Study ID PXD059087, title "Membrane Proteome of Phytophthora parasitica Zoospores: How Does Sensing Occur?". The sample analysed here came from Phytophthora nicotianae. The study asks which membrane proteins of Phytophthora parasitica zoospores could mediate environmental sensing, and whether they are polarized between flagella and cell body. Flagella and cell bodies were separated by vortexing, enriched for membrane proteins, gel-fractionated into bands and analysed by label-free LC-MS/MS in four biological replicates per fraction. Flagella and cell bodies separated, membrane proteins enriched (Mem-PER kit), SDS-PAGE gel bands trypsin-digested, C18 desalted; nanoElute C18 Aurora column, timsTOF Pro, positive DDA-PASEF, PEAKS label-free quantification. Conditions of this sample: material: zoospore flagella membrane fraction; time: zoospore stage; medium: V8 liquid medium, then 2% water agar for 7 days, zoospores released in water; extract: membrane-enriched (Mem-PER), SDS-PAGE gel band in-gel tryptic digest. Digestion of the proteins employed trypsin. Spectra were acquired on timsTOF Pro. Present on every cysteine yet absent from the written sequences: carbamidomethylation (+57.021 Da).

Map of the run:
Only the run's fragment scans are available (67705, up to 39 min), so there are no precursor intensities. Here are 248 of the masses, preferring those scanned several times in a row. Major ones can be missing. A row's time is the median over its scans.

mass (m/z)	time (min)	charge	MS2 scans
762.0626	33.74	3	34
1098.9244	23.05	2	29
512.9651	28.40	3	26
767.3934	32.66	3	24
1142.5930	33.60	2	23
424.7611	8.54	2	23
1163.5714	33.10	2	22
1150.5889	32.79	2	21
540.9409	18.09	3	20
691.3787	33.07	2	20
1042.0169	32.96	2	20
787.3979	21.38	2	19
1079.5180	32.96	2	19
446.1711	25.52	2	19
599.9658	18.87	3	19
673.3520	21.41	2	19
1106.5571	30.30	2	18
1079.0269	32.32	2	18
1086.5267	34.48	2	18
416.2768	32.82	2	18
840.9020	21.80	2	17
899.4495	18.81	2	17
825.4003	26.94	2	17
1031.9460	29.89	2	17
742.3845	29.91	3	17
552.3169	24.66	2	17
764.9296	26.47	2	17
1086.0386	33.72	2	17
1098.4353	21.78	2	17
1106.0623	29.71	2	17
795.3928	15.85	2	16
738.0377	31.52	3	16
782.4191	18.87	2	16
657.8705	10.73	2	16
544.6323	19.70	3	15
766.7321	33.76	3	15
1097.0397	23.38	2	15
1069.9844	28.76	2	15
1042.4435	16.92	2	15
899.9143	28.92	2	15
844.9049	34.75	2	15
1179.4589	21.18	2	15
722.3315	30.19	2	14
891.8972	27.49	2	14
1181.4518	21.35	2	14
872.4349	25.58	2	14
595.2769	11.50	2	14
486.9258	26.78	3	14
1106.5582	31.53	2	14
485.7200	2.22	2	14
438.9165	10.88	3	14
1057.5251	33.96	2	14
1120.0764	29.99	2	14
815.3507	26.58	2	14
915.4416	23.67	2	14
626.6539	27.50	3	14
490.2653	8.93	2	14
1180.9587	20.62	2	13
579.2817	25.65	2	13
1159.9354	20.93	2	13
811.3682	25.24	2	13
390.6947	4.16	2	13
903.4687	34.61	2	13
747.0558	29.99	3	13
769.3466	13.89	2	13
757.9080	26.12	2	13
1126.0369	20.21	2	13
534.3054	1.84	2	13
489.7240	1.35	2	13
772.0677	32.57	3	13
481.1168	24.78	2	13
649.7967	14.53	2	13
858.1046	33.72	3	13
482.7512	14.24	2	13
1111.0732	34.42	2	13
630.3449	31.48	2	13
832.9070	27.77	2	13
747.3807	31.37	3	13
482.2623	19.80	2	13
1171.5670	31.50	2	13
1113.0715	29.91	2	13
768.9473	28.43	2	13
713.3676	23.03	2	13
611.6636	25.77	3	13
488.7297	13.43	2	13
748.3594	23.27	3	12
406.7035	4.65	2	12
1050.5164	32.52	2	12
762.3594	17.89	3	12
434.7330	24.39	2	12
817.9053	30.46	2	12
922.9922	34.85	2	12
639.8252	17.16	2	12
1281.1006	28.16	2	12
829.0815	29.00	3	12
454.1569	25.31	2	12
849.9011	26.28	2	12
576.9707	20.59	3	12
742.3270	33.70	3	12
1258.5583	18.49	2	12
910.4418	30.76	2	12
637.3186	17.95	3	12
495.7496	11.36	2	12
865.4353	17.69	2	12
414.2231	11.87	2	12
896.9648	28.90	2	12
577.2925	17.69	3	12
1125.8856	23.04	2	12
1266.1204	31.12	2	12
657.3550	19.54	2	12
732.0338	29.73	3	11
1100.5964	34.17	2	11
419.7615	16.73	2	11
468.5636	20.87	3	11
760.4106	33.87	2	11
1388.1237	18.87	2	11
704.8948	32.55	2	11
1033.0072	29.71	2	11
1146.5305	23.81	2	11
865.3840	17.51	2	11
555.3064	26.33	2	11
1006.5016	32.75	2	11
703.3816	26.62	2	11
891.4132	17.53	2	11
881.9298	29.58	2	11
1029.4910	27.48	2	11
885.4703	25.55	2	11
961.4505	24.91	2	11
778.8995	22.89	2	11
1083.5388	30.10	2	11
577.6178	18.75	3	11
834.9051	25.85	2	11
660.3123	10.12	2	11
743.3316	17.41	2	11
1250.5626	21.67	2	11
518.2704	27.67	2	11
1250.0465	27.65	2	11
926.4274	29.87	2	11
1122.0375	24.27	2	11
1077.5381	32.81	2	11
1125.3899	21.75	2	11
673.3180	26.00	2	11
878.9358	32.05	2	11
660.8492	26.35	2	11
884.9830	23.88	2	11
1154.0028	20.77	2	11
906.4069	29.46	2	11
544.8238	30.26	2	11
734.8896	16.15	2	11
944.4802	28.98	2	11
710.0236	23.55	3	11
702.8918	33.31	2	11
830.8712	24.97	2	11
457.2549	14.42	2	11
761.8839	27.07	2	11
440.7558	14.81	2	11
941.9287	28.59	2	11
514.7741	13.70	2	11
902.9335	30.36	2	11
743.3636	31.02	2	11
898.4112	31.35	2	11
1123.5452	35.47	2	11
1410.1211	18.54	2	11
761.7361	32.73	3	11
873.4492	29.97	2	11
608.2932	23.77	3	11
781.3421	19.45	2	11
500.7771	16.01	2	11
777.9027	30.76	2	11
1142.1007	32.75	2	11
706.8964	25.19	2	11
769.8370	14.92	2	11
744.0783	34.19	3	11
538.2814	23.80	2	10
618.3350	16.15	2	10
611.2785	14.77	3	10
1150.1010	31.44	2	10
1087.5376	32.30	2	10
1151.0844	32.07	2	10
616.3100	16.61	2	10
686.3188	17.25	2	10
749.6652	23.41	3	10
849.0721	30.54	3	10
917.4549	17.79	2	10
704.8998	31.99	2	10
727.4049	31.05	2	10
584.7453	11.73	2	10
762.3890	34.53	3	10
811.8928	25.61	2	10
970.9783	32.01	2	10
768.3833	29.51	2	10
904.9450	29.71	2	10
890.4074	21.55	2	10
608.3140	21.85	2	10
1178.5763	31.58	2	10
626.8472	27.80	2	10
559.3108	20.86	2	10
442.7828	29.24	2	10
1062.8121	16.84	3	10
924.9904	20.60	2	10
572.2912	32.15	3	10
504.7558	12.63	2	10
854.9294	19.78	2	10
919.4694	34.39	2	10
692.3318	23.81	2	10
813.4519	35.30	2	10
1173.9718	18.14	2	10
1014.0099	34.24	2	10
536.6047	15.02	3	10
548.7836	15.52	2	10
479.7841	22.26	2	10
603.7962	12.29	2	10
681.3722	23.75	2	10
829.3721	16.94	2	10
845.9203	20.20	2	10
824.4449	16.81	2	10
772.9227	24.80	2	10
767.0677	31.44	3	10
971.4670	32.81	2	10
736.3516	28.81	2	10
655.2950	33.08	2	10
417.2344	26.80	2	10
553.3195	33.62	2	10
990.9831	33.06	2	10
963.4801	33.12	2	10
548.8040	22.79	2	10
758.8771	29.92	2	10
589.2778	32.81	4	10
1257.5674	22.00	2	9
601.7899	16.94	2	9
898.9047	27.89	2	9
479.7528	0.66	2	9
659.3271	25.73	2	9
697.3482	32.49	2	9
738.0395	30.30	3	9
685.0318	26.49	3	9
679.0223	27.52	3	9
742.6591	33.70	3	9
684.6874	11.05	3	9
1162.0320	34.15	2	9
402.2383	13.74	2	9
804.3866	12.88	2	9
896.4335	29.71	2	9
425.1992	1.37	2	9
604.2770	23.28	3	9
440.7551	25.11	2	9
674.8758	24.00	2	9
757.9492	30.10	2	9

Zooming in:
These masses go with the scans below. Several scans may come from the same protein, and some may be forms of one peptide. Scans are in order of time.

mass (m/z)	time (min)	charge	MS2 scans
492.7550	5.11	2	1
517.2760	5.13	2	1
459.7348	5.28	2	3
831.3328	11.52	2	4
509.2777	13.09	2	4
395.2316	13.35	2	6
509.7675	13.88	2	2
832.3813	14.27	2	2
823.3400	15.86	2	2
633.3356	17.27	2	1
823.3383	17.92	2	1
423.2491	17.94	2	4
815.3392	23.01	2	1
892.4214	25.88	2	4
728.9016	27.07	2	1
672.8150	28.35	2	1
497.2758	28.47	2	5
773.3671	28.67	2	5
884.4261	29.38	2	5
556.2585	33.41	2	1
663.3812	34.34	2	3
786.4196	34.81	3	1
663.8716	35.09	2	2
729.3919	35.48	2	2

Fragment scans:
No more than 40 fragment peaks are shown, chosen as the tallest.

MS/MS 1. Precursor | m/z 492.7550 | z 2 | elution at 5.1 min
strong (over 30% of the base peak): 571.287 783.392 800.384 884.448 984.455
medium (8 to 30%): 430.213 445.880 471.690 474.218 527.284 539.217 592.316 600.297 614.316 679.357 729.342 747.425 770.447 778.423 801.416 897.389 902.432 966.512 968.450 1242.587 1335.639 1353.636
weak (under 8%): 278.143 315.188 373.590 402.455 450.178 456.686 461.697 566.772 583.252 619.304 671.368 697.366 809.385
Putative peptide: AIADSPPDAK [90%]
Protein: H(+)-transporting two-sector ATPase (AM587_10013361, W2I7V0)
Marked peaks: 527.28 = y_5+, 614.32 = y_6+ +S, 729.34 = y_7+ +D, 800.38 = y_8+ +A

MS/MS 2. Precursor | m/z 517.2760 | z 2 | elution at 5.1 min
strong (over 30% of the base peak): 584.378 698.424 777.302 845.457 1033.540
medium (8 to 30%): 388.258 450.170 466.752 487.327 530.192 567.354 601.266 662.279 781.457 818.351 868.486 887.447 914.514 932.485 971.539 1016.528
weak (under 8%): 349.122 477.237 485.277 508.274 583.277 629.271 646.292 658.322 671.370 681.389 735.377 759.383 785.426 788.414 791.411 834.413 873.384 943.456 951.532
Putative peptide: TSM[Oxidation]NPVLQK [99%]
Protein: H(+)-transporting two-sector ATPase (AM587_10013361, W2I7V0)
Marked peaks: 388.26 = y_3+ +LQK, 487.33 = y_4+ +V, 584.38 = y_5+ +P, 698.42 = y_6+ +N, 845.46 = y_7+ +M[Oxidation], 932.49 = y_8+ +S, 466.75 = y_8++, 450.17 = b_4+, 646.29 = b_6+ +PV, 759.38 = b_7+ +L, 887.45 = b_8+ +Q, 567.35 = y_5-NH3+, 681.39 = y_6-NH3+, 781.46 = y_7-CH4SO+, 530.19 = b_5-NH3+, 629.27 = b_6-NH3+, 485.28 = parent-CH4SO++, 508.27 = parent-H2O++, 1033.54 = parent+, 349.12 = internal-SM[Oxidation]N

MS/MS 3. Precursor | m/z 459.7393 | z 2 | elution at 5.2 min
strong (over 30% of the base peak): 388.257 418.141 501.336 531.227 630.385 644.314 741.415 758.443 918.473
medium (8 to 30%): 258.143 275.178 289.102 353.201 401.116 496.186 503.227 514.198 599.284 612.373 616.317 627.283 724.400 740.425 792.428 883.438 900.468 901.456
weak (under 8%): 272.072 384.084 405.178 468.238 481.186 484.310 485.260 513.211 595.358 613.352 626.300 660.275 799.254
Putative peptide: CQEILQK [99%]
Protein: H(+)-transporting two-sector ATPase (AM587_10013361, W2I7V0)
Marked peaks: 388.26 = y_3+ +LQK, 501.34 = y_4+ +I, 630.39 = y_5+ +E, 758.44 = y_6+ +Q, 289.10 = b_2+ +CQ, 418.14 = b_3+ +E, 531.23 = b_4+ +I, 644.31 = b_5+ +L, 258.14 = y_2-NH3+, 484.31 = y_4-NH3+, 612.37 = y_5-H2O+, 613.35 = y_5-NH3+, 740.43 = y_6-H2O+, 741.42 = y_6-NH3+, 272.07 = b_2-NH3+, 401.12 = b_3-NH3+, 513.21 = b_4-H2O+, 514.20 = b_4-NH3+, 626.30 = b_5-H2O+, 627.28 = b_5-NH3+, 503.23 = a_4+, 616.32 = a_5+, 918.47 = parent+

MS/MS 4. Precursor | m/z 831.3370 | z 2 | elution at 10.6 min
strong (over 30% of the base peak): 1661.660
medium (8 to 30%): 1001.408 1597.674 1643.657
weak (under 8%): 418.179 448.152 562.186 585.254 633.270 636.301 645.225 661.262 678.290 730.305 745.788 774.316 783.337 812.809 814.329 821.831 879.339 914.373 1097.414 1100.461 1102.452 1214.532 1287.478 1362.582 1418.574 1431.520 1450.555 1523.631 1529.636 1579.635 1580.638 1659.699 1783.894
Putative peptide: DQGM[Oxidation]NVSMM[Oxidation]ADSTSR [99%]
Protein: H(+)-transporting two-sector ATPase (AM587_10013361, W2I7V0)
Marked peaks: 636.30 = y_6+, 783.34 = y_7+ +M[Oxidation], 914.37 = y_8+ +M, 1001.41 = y_9+ +S, 1100.46 = y_10+ +V, 1214.53 = y_11+ +N, 1418.57 = y_13+ +GM[Oxidation], 448.15 = b_4+, 562.19 = b_5+ +N, 661.26 = b_6+ +V, 879.34 = b_8+ +SM, 1097.41 = b_10+ +M[Oxidation]A, 1529.64 = y_14-NH3+, 633.27 = a_6+, 1661.66 = parent+, 418.18 = internal-GM[Oxidation]NV

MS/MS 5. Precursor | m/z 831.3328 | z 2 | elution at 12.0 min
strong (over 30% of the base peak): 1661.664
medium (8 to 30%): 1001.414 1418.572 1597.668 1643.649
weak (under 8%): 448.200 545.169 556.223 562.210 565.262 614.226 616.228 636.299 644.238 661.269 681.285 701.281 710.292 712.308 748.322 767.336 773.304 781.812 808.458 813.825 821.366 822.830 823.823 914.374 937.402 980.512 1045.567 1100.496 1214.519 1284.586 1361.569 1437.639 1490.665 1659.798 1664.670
Same precursor as scan 4. A modification may sit on another residue here, which would move the fragments between the two sites. Shared peaks include that scan's b_6+, y_6+, y_8+, y_9+, y_11+ and y_13+.
Putative peptide: DQGM[Oxidation]NVSM[Oxidation]MADSTSR [95%]
Protein: H(+)-transporting two-sector ATPase (AM587_10013361, W2I7V0)
Marked peaks: 565.26 = y_5+, 636.30 = y_6+ +A, 767.34 = y_7+ +M, 914.37 = y_8+ +M[Oxidation], 1001.41 = y_9+ +S, 1100.50 = y_10+ +V, 1214.52 = y_11+ +N, 1361.57 = y_12+ +M[Oxidation], 681.29 = y_12++, 1418.57 = y_13+ +G, 661.27 = b_6+, 701.28 = y_13-NH3++, 545.17 = b_5-NH3+, 644.24 = b_6-NH3+, 822.83 = parent-NH3++, 1661.66 = parent+

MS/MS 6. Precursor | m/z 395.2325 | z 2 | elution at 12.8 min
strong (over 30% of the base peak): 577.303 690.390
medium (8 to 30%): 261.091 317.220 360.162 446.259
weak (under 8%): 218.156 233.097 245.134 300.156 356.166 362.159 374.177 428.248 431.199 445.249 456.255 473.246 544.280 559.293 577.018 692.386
Putative peptide: VIMEVAK [99%]
Protein: H(+)-transporting two-sector ATPase (AM587_10013361, W2I7V0)
Marked peaks: 317.22 = y_3+ +VAK, 446.26 = y_4+ +E, 577.30 = y_5+ +M, 690.39 = y_6+ +I, 473.25 = b_4+, 428.25 = y_4-H2O+, 559.29 = y_5-H2O+, 445.25 = a_4+, 233.10 = internal-ME-CO, 245.13 = internal-IM, 261.09 = internal-ME, 300.16 = internal-EVA, 356.17 = internal-IME-H2O, 360.16 = internal-MEV, 374.18 = internal-IME, 431.20 = internal-MEVA

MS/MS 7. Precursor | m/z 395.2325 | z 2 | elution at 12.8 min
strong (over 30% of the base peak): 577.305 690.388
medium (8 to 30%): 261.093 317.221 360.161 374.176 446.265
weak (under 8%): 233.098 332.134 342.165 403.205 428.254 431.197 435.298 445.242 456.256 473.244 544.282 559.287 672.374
Same precursor as scan 6 and at about the same time. Shared peaks include scan 6's b_4+, y_3+, y_4+, y_5+ and y_6+.
Putative peptide: VIMEVAK [99%]
Protein: H(+)-transporting two-sector ATPase (AM587_10013361, W2I7V0)
Marked peaks: 317.22 = y_3+ +VAK, 446.27 = y_4+ +E, 577.31 = y_5+ +M, 690.39 = y_6+ +I, 473.24 = b_4+, 428.25 = y_4-H2O+, 559.29 = y_5-H2O+, 672.37 = y_6-H2O+, 233.10 = internal-ME-CO, 261.09 = internal-ME, 360.16 = internal-MEV, 374.18 = internal-IME, 431.20 = internal-MEVA

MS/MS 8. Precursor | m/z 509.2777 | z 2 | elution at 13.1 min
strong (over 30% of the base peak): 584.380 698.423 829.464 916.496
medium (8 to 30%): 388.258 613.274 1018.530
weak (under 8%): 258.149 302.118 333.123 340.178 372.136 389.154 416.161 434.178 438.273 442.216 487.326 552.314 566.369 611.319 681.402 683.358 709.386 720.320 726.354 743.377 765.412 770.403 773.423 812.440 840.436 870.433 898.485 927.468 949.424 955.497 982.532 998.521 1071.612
Against scan 2, the neutral mass is about 16.00 Da lighter. Recurring here: that scan's y_3+, y_4+, y_5+ and y_6+. Moved by the same mass: that scan's b_7+ to 743.38, y_7+ to 829.46, y_8+ to 916.50.
Putative peptide: TSMNPVLQK [99%]
Protein: H(+)-transporting two-sector ATPase (AM587_10013361, W2I7V0)
Marked peaks: 388.26 = y_3+ +LQK, 487.33 = y_4+ +V, 584.38 = y_5+ +P, 698.42 = y_6+ +N, 829.46 = y_7+ +M, 916.50 = y_8+ +S, 743.38 = b_7+, 258.15 = y_2-NH3+, 681.40 = y_6-NH3+, 812.44 = y_7-NH3+, 898.49 = y_8-H2O+, 302.12 = b_3-H2O+, 416.16 = b_4-H2O+, 613.27 = b_6-NH3+, 726.35 = b_7-NH3+, 333.12 = internal-SMN, 438.27 = internal-PVLQ, 442.22 = internal-MNPV

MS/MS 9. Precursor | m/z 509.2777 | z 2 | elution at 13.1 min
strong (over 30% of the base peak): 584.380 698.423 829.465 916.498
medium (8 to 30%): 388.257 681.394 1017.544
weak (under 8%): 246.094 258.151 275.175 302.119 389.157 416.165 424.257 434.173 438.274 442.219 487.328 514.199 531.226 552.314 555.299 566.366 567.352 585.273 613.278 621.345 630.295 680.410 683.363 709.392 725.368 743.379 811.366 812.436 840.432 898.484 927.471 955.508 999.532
The same precursor as scan 8 and at about the same time. Shared peaks include that scan's b_7+, y_3+, y_4+, y_5+, y_6+, y_7+ and y_8+.
Putative peptide: TSMNPVLQK [99%]
Protein: H(+)-transporting two-sector ATPase (AM587_10013361, W2I7V0)
Marked peaks: 275.18 = y_2+ +QK, 388.26 = y_3+ +L, 487.33 = y_4+ +V, 584.38 = y_5+ +P, 698.42 = y_6+ +N, 829.47 = y_7+ +M, 916.50 = y_8+ +S, 434.17 = b_4+, 531.23 = b_5+ +P, 630.30 = b_6+ +V, 743.38 = b_7+ +L, 567.35 = y_5-NH3+, 681.39 = y_6-NH3+, 812.44 = y_7-NH3+, 898.48 = y_8-H2O+, 302.12 = b_3-H2O+, 416.17 = b_4-H2O+, 514.20 = b_5-NH3+, 725.37 = b_7-H2O+, 1017.54 = parent+, 246.09 = internal-MN, 424.26 = internal-NPVL, 438.27 = internal-PVLQ

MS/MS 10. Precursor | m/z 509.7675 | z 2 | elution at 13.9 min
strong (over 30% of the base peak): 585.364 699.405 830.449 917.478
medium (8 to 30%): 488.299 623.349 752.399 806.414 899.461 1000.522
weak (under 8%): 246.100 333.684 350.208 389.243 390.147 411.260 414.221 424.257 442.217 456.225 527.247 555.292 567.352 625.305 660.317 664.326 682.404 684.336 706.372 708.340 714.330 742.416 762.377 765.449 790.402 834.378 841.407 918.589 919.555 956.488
Against scan 8, this peptide measures about 0.98 Da heavier. Shifted by that mass: that scan's y_3+ to 389.24, y_5+ to 585.36, y_6+ to 699.41, y_7+ to 830.45, y_8+ to 917.48.
Putative peptide: TSMNPVLQ[Deamidated]K [98%]
Protein: H(+)-transporting two-sector ATPase (AM587_10013361, W2I7V0)
Marked peaks: 389.24 = y_3+ +LQ[Deamidated]K, 585.36 = y_5+ +PV, 699.41 = y_6+ +N, 350.21 = y_6++, 830.45 = y_7+ +M, 917.48 = y_8+ +S, 899.46 = y_8-H2O+, 424.26 = internal-NPVL, 442.22 = internal-MNPV

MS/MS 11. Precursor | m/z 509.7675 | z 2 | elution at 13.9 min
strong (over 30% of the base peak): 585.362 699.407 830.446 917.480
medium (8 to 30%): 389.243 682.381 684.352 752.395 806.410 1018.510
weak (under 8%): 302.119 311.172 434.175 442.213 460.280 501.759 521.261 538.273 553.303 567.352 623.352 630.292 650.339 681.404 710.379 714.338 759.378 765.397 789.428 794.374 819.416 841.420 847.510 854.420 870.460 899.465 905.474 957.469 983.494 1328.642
The same precursor as scan 10 and at about the same time. Shared peaks include that scan's y_3+, y_5+, y_6+, y_7+ and y_8+.
Putative peptide: TSMNPVLQ[Deamidated]K [98%]
Protein: H(+)-transporting two-sector ATPase (AM587_10013361, W2I7V0)
Marked peaks: 389.24 = y_3+ +LQ[Deamidated]K, 585.36 = y_5+ +PV, 699.41 = y_6+ +N, 830.45 = y_7+ +M, 917.48 = y_8+ +S, 434.18 = b_4+, 630.29 = b_6+ +PV, 682.38 = y_6-NH3+, 899.47 = y_8-H2O+, 302.12 = b_3-H2O+, 854.42 = b_8-H2O+, 311.17 = internal-NPV, 442.21 = internal-MNPV

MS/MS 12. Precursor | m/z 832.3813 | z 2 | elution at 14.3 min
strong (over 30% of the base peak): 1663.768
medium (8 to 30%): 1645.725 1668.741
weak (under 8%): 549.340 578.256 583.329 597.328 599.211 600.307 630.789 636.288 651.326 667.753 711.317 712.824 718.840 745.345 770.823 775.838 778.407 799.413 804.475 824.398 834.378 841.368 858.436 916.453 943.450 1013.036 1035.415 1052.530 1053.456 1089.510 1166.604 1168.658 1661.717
Putative peptide: HSNSDAIVYVGCGER [60%]
Protein: H(+)-transporting two-sector ATPase (AM587_10013361, W2I7V0), if the peptide is right
Marked peaks: 1052.53 = y_9+, 824.40 = b_8+, 711.32 = y_13-H2O++

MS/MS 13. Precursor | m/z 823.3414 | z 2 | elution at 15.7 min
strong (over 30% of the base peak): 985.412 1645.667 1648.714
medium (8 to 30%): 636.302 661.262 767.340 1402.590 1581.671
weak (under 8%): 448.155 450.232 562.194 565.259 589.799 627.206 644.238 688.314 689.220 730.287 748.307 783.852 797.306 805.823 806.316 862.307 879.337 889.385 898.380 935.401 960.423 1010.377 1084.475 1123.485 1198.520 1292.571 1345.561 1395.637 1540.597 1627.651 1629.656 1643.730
Compared with scan 5, the neutral mass is about 15.98 Da lighter. Recurring here: scan 5's b_6+, y_5+, y_6+ and y_7+. Shifted by that mass: that scan's y_8+ to 898.38, y_9+ to 985.41, y_11+ to 1198.52, y_12+ to 1345.56, y_13+ to 1402.59.
Putative peptide: DQGM[Oxidation]NVSMMADSTSR [99%]
Protein: H(+)-transporting two-sector ATPase (AM587_10013361, W2I7V0)
Marked peaks: 450.23 = y_4+, 565.26 = y_5+ +D, 636.30 = y_6+ +A, 767.34 = y_7+ +M, 898.38 = y_8+ +M, 985.41 = y_9+ +S, 1084.48 = y_10+ +V, 1198.52 = y_11+ +N, 1345.56 = y_12+ +M[Oxidation], 1402.59 = y_13+ +G, 448.16 = b_4+, 562.19 = b_5+ +N, 661.26 = b_6+ +V, 879.34 = b_8+ +SM, 1010.38 = b_9+ +M, 644.24 = b_6-NH3+, 730.29 = b_7-H2O+, 862.31 = b_8-NH3+, 1645.67 = parent+

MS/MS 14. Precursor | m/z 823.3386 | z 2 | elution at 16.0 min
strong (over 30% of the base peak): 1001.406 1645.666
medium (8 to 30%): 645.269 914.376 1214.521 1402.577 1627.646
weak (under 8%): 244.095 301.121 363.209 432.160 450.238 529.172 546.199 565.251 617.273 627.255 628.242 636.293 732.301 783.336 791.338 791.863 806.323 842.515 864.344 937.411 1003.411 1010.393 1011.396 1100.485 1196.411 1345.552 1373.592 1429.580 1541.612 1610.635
Same precursor as scan 13 and at about the same time. A modification may sit on another residue here, which would move the fragments between the two sites. The peaks in common include scan 13's b_9+, y_4+, y_5+, y_6+, y_12+ and y_13+.
Putative peptide: DQGMNVSMM[Oxidation]ADSTSR [95%]
Protein: H(+)-transporting two-sector ATPase (AM587_10013361, W2I7V0)
Marked peaks: 450.24 = y_4+, 565.25 = y_5+ +D, 636.29 = y_6+ +A, 783.34 = y_7+ +M[Oxidation], 914.38 = y_8+ +M, 1001.41 = y_9+ +S, 1100.49 = y_10+ +V, 1214.52 = y_11+ +N, 1345.55 = y_12+ +M, 1402.58 = y_13+ +G, 244.10 = b_2+ +DQ, 301.12 = b_3+ +G, 432.16 = b_4+ +M, 546.20 = b_5+ +N, 645.27 = b_6+ +V, 732.30 = b_7+ +S, 1010.39 = b_9+ +MM[Oxidation], 937.41 = y_9-CH4SO+, 529.17 = b_5-NH3+, 627.26 = b_6-H2O+, 628.24 = b_6-NH3+, 617.27 = a_6+, 791.34 = parent-CH4SO++, 1645.67 = parent+, 1011.40 = b_9+ M+1

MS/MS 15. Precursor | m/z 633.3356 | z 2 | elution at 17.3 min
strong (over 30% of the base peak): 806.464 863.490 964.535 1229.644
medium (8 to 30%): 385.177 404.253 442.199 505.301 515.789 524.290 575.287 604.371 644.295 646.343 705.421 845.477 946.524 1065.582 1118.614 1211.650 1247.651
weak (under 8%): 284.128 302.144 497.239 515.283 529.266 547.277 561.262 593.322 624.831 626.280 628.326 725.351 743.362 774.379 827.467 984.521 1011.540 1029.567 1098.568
Putative peptide: [Acetyl]-SATTGTTVTSVAK [99%]
Protein: Uncharacterized protein (L917_11320, W2KX79)
Marked peaks: 404.25 = y_4+, 505.30 = y_5+ +T, 604.37 = y_6+ +V, 705.42 = y_7+ +T, 806.46 = y_8+ +T, 863.49 = y_9+ +G, 964.54 = y_10+ +T, 1065.58 = y_11+ +T, 561.26 = b_6+, 845.48 = y_9-H2O+, 946.52 = y_10-H2O+, 524.29 = y_11-H2O++, 1118.61 = y_12-H2O+, 284.13 = b_3-H2O+, 385.18 = b_4-H2O+, 442.20 = b_5-H2O+, 644.30 = b_7-H2O+, 743.36 = b_8-H2O+, 624.83 = parent-NH3++

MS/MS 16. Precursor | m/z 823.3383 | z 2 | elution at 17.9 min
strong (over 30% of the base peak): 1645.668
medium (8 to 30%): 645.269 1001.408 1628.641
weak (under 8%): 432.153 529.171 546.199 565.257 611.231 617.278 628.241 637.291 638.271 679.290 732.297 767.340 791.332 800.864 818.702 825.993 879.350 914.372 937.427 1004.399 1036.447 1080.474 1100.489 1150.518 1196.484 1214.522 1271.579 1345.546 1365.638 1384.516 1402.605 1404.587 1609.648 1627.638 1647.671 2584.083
The same precursor as scan 14, but 2 min later. A modification may sit on another residue here, which would move the fragments between the two sites. Recurring here: that scan's b_6+, b_7+, y_5+, y_8+, y_9+, y_10+, y_11+ and y_12+.
Putative peptide: DQGMNVSM[Oxidation]MADSTSR [98%]
Protein: H(+)-transporting two-sector ATPase (AM587_10013361, W2I7V0)
Marked peaks: 565.26 = y_5+, 767.34 = y_7+ +MA, 914.37 = y_8+ +M[Oxidation], 1001.41 = y_9+ +S, 1100.49 = y_10+ +V, 1214.52 = y_11+ +N, 1345.55 = y_12+ +M, 432.15 = b_4+, 546.20 = b_5+ +N, 645.27 = b_6+ +V, 732.30 = b_7+ +S, 879.35 = b_8+ +M[Oxidation], 1384.52 = b_13+, 1150.52 = y_11-CH4SO+, 1196.48 = y_11-H2O+, 529.17 = b_5-NH3+, 628.24 = b_6-NH3+, 791.33 = parent-CH4SO++, 1645.67 = parent+

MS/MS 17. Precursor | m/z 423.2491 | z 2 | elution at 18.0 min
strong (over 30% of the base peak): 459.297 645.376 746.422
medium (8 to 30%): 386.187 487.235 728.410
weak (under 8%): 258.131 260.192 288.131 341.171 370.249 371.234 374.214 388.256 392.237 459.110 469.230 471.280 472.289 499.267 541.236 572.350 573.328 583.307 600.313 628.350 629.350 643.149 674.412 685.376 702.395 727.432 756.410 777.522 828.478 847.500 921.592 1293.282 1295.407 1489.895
Putative peptide: VTWAQIK [99%]
Protein: H(+)-transporting two-sector ATPase (AM587_10013361, W2I7V0)
Marked peaks: 260.19 = y_2+ +IK, 388.26 = y_3+ +Q, 459.30 = y_4+ +A, 645.38 = y_5+ +W, 746.42 = y_6+ +T, 370.25 = y_3-H2O+, 371.23 = y_3-NH3+, 628.35 = y_5-NH3+, 728.41 = y_6-H2O+, 487.24 = internal-TWAQ, 499.27 = internal-WAQI

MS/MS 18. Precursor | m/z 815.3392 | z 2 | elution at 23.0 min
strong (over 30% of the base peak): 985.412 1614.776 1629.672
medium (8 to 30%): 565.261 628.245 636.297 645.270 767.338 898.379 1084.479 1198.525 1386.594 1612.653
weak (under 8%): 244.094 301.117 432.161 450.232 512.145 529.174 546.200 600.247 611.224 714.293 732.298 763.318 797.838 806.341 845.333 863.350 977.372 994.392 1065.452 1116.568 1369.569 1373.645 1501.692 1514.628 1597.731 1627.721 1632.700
Compared with scan 16, this peptide measures about 16.00 Da lighter. The peaks in common include that scan's b_4+, b_5+, b_6+, b_7+, y_5+ and y_7+. Shifted by that mass: scan 16's b_8+ to 863.35, y_8+ to 898.38, y_9+ to 985.41, y_10+ to 1084.48, y_11+ to 1198.53.
Putative peptide: DQGMNVSMMADSTSR [99%]
Protein: H(+)-transporting two-sector ATPase (AM587_10013361, W2I7V0)
Marked peaks: 450.23 = y_4+, 565.26 = y_5+ +D, 636.30 = y_6+ +A, 767.34 = y_7+ +M, 898.38 = y_8+ +M, 985.41 = y_9+ +S, 1084.48 = y_10+ +V, 1198.53 = y_11+ +N, 1386.59 = y_13+ +GM, 244.09 = b_2+ +DQ, 301.12 = b_3+ +G, 432.16 = b_4+ +M, 546.20 = b_5+ +N, 645.27 = b_6+ +V, 732.30 = b_7+ +S, 863.35 = b_8+ +M, 994.39 = b_9+ +M, 1369.57 = y_13-NH3+, 529.17 = b_5-NH3+, 628.25 = b_6-NH3+, 714.29 = b_7-H2O+, 845.33 = b_8-H2O+, 806.34 = parent-H2O++, 1629.67 = parent+

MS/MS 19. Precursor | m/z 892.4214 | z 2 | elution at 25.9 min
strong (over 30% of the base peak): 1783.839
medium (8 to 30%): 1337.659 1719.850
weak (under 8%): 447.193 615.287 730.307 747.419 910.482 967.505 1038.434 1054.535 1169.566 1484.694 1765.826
Putative peptide: LGEM[Oxidation]PADSGYPAYLGAR [90%]
Protein: H(+)-transporting two-sector ATPase (AM587_10013361, W2I7V0)
Marked peaks: 747.42 = y_7+, 910.48 = y_8+ +Y, 967.51 = y_9+ +G, 1054.54 = y_10+ +S, 1169.57 = y_11+ +D, 1337.66 = y_13+ +PA, 1484.69 = y_14+ +M[Oxidation], 447.19 = b_4+, 615.29 = b_6+ +PA, 730.31 = b_7+ +D, 1783.84 = parent+

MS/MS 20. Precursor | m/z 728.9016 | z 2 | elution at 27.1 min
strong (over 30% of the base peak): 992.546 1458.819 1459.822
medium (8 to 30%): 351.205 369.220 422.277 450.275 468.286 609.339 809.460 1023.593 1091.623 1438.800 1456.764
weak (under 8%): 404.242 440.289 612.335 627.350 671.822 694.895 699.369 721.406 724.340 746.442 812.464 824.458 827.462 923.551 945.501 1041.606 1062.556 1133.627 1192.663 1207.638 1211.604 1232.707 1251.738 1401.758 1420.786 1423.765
Putative peptide: not identified

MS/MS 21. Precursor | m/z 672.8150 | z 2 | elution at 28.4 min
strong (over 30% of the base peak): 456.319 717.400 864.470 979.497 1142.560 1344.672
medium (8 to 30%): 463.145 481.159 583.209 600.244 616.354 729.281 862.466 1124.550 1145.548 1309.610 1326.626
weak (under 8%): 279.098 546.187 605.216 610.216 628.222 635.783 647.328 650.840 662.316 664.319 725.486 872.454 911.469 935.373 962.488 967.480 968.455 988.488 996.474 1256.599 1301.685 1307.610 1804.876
Putative peptide: SDYDFTCPLVK [99%]
Protein: H(+)-transporting two-sector ATPase (AM587_10013361, W2I7V0)
Marked peaks: 456.32 = y_4+, 616.35 = y_5+ +C, 717.40 = y_6+ +T, 864.47 = y_7+ +F, 979.50 = y_8+ +D, 1142.56 = y_9+ +Y, 481.16 = b_4+, 628.22 = b_5+ +F, 729.28 = b_6+ +T, 1124.55 = y_9-H2O+, 463.15 = b_4-H2O+, 610.22 = b_5-H2O+, 279.10 = internal-DY

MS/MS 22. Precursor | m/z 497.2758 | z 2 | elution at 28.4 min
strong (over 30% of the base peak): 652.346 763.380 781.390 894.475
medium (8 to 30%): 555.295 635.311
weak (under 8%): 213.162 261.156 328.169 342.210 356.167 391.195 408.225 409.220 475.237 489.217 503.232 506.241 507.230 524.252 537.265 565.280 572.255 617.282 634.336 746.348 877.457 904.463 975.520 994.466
Putative peptide: VLEPFFNK [99%]
Protein: H(+)-transporting two-sector ATPase (AM587_10013361, W2I7V0)
Marked peaks: 261.16 = y_2+ +NK, 408.23 = y_3+ +F, 555.30 = y_4+ +F, 652.35 = y_5+ +P, 781.39 = y_6+ +E, 391.20 = y_6++, 894.48 = y_7+ +L, 213.16 = b_2+ +VL, 763.38 = y_6-H2O+, 506.24 = internal-PFFN

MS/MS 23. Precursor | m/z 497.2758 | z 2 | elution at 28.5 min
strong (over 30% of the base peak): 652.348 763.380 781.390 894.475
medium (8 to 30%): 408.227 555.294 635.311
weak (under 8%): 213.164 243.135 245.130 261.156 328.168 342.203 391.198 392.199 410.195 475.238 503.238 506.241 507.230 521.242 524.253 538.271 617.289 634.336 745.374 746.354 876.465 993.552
Same precursor as scan 22 and at about the same time. Shared peaks include scan 22's y_2+, y_3+, y_4+, y_5+, y_6+, y_6++ and y_7+.
Putative peptide: VLEPFFNK [99%]
Protein: H(+)-transporting two-sector ATPase (AM587_10013361, W2I7V0)
Marked peaks: 261.16 = y_2+ +NK, 408.23 = y_3+ +F, 555.29 = y_4+ +F, 652.35 = y_5+ +P, 781.39 = y_6+ +E, 391.20 = y_6++, 894.48 = y_7+ +L, 342.20 = b_3+ +VLE, 538.27 = y_4-NH3+, 763.38 = y_6-H2O+, 876.47 = y_7-H2O+, 243.14 = internal-LE, 245.13 = internal-PF, 392.20 = internal-PFF, 506.24 = internal-PFFN, 521.24 = internal-EPFF

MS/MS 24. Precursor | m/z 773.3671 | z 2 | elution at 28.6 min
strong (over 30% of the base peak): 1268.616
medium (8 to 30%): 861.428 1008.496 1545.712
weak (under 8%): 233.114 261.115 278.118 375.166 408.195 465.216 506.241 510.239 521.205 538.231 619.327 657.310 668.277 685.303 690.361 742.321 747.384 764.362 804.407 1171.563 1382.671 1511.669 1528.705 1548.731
Putative peptide: none found

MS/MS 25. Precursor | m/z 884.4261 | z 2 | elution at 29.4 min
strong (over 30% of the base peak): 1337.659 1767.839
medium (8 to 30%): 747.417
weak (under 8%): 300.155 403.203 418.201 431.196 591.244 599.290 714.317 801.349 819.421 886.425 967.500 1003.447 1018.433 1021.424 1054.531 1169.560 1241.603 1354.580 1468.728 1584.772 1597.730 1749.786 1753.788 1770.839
Relative to scan 19, this peptide measures about 15.99 Da lighter. The peaks in common include scan 19's y_7+, y_9+, y_10+, y_11+ and y_13+. Shifted by that mass: that scan's b_4+ to 431.20, b_6+ to 599.29, b_7+ to 714.32.
Putative peptide: LGEMPADSGYPAYLGAR [90%]
Protein: H(+)-transporting two-sector ATPase (AM587_10013361, W2I7V0)
Marked peaks: 747.42 = y_7+, 967.50 = y_9+ +GY, 1054.53 = y_10+ +S, 1169.56 = y_11+ +D, 1337.66 = y_13+ +PA, 1597.73 = y_15+ +EM, 300.16 = b_3+ +LGE, 431.20 = b_4+ +M, 599.29 = b_6+ +PA, 714.32 = b_7+ +D, 801.35 = b_8+ +S, 1021.42 = b_10+ +GY, 403.20 = a_4+, 1767.84 = parent+, 591.24 = internal-PADSGY

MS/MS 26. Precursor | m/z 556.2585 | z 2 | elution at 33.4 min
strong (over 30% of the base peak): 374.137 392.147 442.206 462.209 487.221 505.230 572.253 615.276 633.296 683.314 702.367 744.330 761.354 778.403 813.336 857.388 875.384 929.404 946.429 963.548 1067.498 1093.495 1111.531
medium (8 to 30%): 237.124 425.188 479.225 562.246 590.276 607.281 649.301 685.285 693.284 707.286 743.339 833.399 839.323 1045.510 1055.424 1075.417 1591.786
Putative peptide: EDFLQQNAF [99%]
Protein: H(+)-transporting two-sector ATPase (AM587_10013361, W2I7V0)
Marked peaks: 237.12 = y_2+ +AF, 479.23 = y_4+ +QN, 607.28 = y_5+ +Q, 392.15 = b_3+ +EDF, 505.23 = b_4+ +L, 633.30 = b_5+ +Q, 761.35 = b_6+ +Q, 875.38 = b_7+ +N, 946.43 = b_8+ +A, 374.14 = b_3-H2O+, 487.22 = b_4-H2O+, 615.28 = b_5-H2O+, 743.34 = b_6-H2O+, 744.33 = b_6-NH3+, 857.39 = b_7-H2O+, 929.40 = b_8-NH3+, 442.21 = internal-QQNA

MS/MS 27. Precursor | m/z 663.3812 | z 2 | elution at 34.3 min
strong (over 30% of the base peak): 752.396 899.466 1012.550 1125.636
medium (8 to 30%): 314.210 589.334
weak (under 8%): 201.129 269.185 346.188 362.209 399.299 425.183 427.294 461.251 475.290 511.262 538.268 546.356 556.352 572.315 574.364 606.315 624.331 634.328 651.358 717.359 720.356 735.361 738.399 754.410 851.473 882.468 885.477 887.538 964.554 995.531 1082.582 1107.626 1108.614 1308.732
Putative peptide: SIILFYNLSQK [99%]
Protein: H(+)-transporting two-sector ATPase (AM587_10013361, W2I7V0)
Marked peaks: 362.21 = y_3+ +SQK, 475.29 = y_4+ +L, 589.33 = y_5+ +N, 752.40 = y_6+ +Y, 899.47 = y_7+ +F, 1012.55 = y_8+ +L, 1125.64 = y_9+ +I, 314.21 = b_3+ +SII, 427.29 = b_4+ +L, 574.36 = b_5+ +F, 851.47 = b_7+ +YN, 964.55 = b_8+ +L, 995.53 = y_8-NH3+, 1107.63 = y_9-H2O+, 1108.61 = y_9-NH3+, 556.35 = b_5-H2O+, 399.30 = a_4+, 425.18 = internal-FYN, 538.27 = internal-LFYN

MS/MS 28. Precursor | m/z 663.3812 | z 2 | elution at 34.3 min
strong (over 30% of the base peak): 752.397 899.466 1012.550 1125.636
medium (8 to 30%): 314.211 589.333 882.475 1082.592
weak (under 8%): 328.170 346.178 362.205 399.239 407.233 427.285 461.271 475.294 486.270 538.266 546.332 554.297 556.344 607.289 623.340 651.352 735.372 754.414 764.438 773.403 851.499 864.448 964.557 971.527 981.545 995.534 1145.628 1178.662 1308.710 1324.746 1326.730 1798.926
Same precursor as scan 27 and at about the same time. The peaks in common include scan 27's b_8+, y_3+, y_4+, y_5+, y_6+, y_7+, y_8+ and y_9+.
Putative peptide: SIILFYNLSQK [99%]
Protein: H(+)-transporting two-sector ATPase (AM587_10013361, W2I7V0)
Marked peaks: 362.21 = y_3+ +SQK, 475.29 = y_4+ +L, 589.33 = y_5+ +N, 752.40 = y_6+ +Y, 899.47 = y_7+ +F, 1012.55 = y_8+ +L, 1125.64 = y_9+ +I, 314.21 = b_3+ +SII, 964.56 = b_8+, 735.37 = y_6-NH3+, 538.27 = internal-LFYN
Probable co-eluting peptide: MLTVQSIFYPK (2+, m/z 663.86): 346.18 = b_3+, 407.23 = y_3+, 554.30 = y_4+, 754.41 = y_6+, 882.48 = y_7+, 981.55 = y_8+, 1082.59 = y_9+

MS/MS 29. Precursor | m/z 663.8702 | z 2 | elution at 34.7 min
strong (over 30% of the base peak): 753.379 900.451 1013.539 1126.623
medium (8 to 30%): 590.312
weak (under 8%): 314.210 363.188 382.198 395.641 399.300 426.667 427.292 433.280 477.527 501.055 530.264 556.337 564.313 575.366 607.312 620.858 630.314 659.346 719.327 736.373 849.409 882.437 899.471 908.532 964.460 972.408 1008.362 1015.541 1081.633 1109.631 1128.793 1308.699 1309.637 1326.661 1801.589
Compared with scan 27, the neutral mass is about 0.98 Da heavier. The peaks in common include scan 27's b_3+ and b_4+. Moved by the same mass: scan 27's y_3+ to 363.19, y_5+ to 590.31, y_6+ to 753.38, y_7+ to 900.45, y_8+ to 1013.54.
Putative peptide: SIILFYNLSQ[Deamidated]K [95%]
Protein: H(+)-transporting two-sector ATPase (AM587_10013361, W2I7V0)
Marked peaks: 363.19 = y_3+ +SQ[Deamidated]K, 590.31 = y_5+ +NL, 753.38 = y_6+ +Y, 900.45 = y_7+ +F, 1013.54 = y_8+ +L, 1126.62 = y_9+ +I, 314.21 = b_3+ +SII, 427.29 = b_4+ +L, 882.44 = y_7-H2O+, 399.30 = a_4+

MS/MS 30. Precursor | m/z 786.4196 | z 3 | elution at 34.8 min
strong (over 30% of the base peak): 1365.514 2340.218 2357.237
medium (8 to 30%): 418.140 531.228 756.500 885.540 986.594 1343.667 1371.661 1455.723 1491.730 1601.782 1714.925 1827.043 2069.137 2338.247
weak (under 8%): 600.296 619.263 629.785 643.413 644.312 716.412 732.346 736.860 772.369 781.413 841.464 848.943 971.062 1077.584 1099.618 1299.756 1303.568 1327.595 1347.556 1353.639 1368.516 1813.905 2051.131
Compared with scan 3, the neutral mass is about 1438.77 Da heavier. Recurring here: that scan's b_3+, b_4+ and b_5+. Moved by the same mass: scan 3's y_3+ to 1827.04 (y_16+ here), y_5+ to 2069.14 (y_18+ here).
Putative peptide: CQEILQKEDNLTEIVQLVGK [99%]
Protein: H(+)-transporting two-sector ATPase (AM587_10013361, W2I7V0)
Marked peaks: 643.41 = y_6+, 756.50 = y_7+ +I, 885.54 = y_8+ +E, 986.59 = y_9+ +T, 1827.04 = y_16+, 2069.14 = y_18+ +EI, 418.14 = b_3+ +CQE, 531.23 = b_4+ +I, 644.31 = b_5+ +L, 772.37 = b_6+ +Q, 629.79 = b_10++, 1371.66 = b_11+ +L, 736.86 = b_12++ +T, 1813.91 = b_15+ +EIV, 2051.13 = y_18-H2O+, 1353.64 = b_11-H2O+, 1343.67 = a_11+, 2357.24 = parent+

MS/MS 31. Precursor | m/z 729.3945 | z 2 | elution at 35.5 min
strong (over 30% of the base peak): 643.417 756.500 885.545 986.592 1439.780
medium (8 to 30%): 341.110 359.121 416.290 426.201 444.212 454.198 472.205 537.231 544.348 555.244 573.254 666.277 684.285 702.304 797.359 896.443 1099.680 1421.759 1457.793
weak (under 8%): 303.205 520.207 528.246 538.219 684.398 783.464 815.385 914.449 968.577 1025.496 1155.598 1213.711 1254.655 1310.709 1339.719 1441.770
Compared with scan 30, the neutral mass is about 899.46 Da lighter. The peaks in common include scan 30's y_6+, y_7+, y_8+ and y_9+. Shifted by that mass: that scan's b_11+ to 472.21 (b_4+ here), b_15+ to 914.45 (b_8+ here).
Putative peptide: EDNLTEIVQLVGK [99%]
Protein: H(+)-transporting two-sector ATPase (AM587_10013361, W2I7V0)
Marked peaks: 303.21 = y_3+ +VGK, 416.29 = y_4+ +L, 544.35 = y_5+ +Q, 643.42 = y_6+ +V, 756.50 = y_7+ +I, 885.55 = y_8+ +E, 986.59 = y_9+ +T, 1099.68 = y_10+ +L, 1213.71 = y_11+ +N, 359.12 = b_3+ +EDN, 472.21 = b_4+ +L, 573.25 = b_5+ +T, 702.30 = b_6+ +E, 815.39 = b_7+ +I, 914.45 = b_8+ +V, 1155.60 = b_10+ +QL, 1254.66 = b_11+ +V, 968.58 = y_9-H2O+, 341.11 = b_3-H2O+, 454.20 = b_4-H2O+, 555.24 = b_5-H2O+, 684.29 = b_6-H2O+, 797.36 = b_7-H2O+, 896.44 = b_8-H2O+, 1025.50 = b_9-NH3+, 444.21 = a_4+, 1457.79 = parent+

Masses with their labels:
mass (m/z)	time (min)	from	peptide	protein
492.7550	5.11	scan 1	AIADSPPDAK	H(+)-transporting two-sector ATPase (W2I7V0)
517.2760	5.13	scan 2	TSM[Oxidation]NPVLQK	H(+)-transporting two-sector ATPase (W2I7V0)
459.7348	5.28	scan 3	CQEILQK	H(+)-transporting two-sector ATPase (W2I7V0)
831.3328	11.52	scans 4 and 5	DQGM[Oxidation]NVSMM[Oxidation]ADSTSR	H(+)-transporting two-sector ATPase (W2I7V0)
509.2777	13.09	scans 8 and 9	TSMNPVLQK	H(+)-transporting two-sector ATPase (W2I7V0)
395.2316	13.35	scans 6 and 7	VIMEVAK	H(+)-transporting two-sector ATPase (W2I7V0)
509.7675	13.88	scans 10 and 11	TSMNPVLQ[Deamidated]K	H(+)-transporting two-sector ATPase (W2I7V0)
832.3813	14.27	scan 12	HSNSDAIVYVGCGER (uncertain)	H(+)-transporting two-sector ATPase (W2I7V0), if the peptide is right
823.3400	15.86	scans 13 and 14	DQGM[Oxidation]NVSMMADSTSR	H(+)-transporting two-sector ATPase (W2I7V0)
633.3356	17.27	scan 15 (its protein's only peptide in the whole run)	[Acetyl]-SATTGTTVTSVAK	Uncharacterized protein (W2KX79) (rests on one peptide)
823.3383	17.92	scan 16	DQGMNVSM[Oxidation]MADSTSR	H(+)-transporting two-sector ATPase (W2I7V0)
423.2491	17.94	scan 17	VTWAQIK	H(+)-transporting two-sector ATPase (W2I7V0)
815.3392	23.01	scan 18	DQGMNVSMMADSTSR	H(+)-transporting two-sector ATPase (W2I7V0)
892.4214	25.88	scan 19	LGEM[Oxidation]PADSGYPAYLGAR	H(+)-transporting two-sector ATPase (W2I7V0)
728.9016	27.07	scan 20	no label	-
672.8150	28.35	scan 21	SDYDFTCPLVK	H(+)-transporting two-sector ATPase (W2I7V0)
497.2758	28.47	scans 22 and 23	VLEPFFNK	H(+)-transporting two-sector ATPase (W2I7V0)
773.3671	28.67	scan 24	no label	-
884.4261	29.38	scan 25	LGEMPADSGYPAYLGAR	H(+)-transporting two-sector ATPase (W2I7V0)
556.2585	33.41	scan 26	EDFLQQNAF	H(+)-transporting two-sector ATPase (W2I7V0)
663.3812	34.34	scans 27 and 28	SIILFYNLSQK	H(+)-transporting two-sector ATPase (W2I7V0)
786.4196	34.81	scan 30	CQEILQKEDNLTEIVQLVGK	H(+)-transporting two-sector ATPase (W2I7V0)
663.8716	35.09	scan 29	SIILFYNLSQ[Deamidated]K	H(+)-transporting two-sector ATPase (W2I7V0)
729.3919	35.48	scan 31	EDNLTEIVQLVGK	H(+)-transporting two-sector ATPase (W2I7V0)

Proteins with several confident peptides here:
- Scans 1, 2, 3, 4, 5, 6, 7, 8, 9, 10, 11, 13, 14, 16, 17, 18, 19, 21, 22, 23, 25, 26, 27, 28, 29, 30 and 31: 13 peptides of H(+)-transporting two-sector ATPase (AM587_10013361, W2I7V0). These scans cover residues 342-356, 368-384, 463-470, 482-501, 510-516, 520-539 and 546-582 of its 618 residues. Scan 12 may belong here too.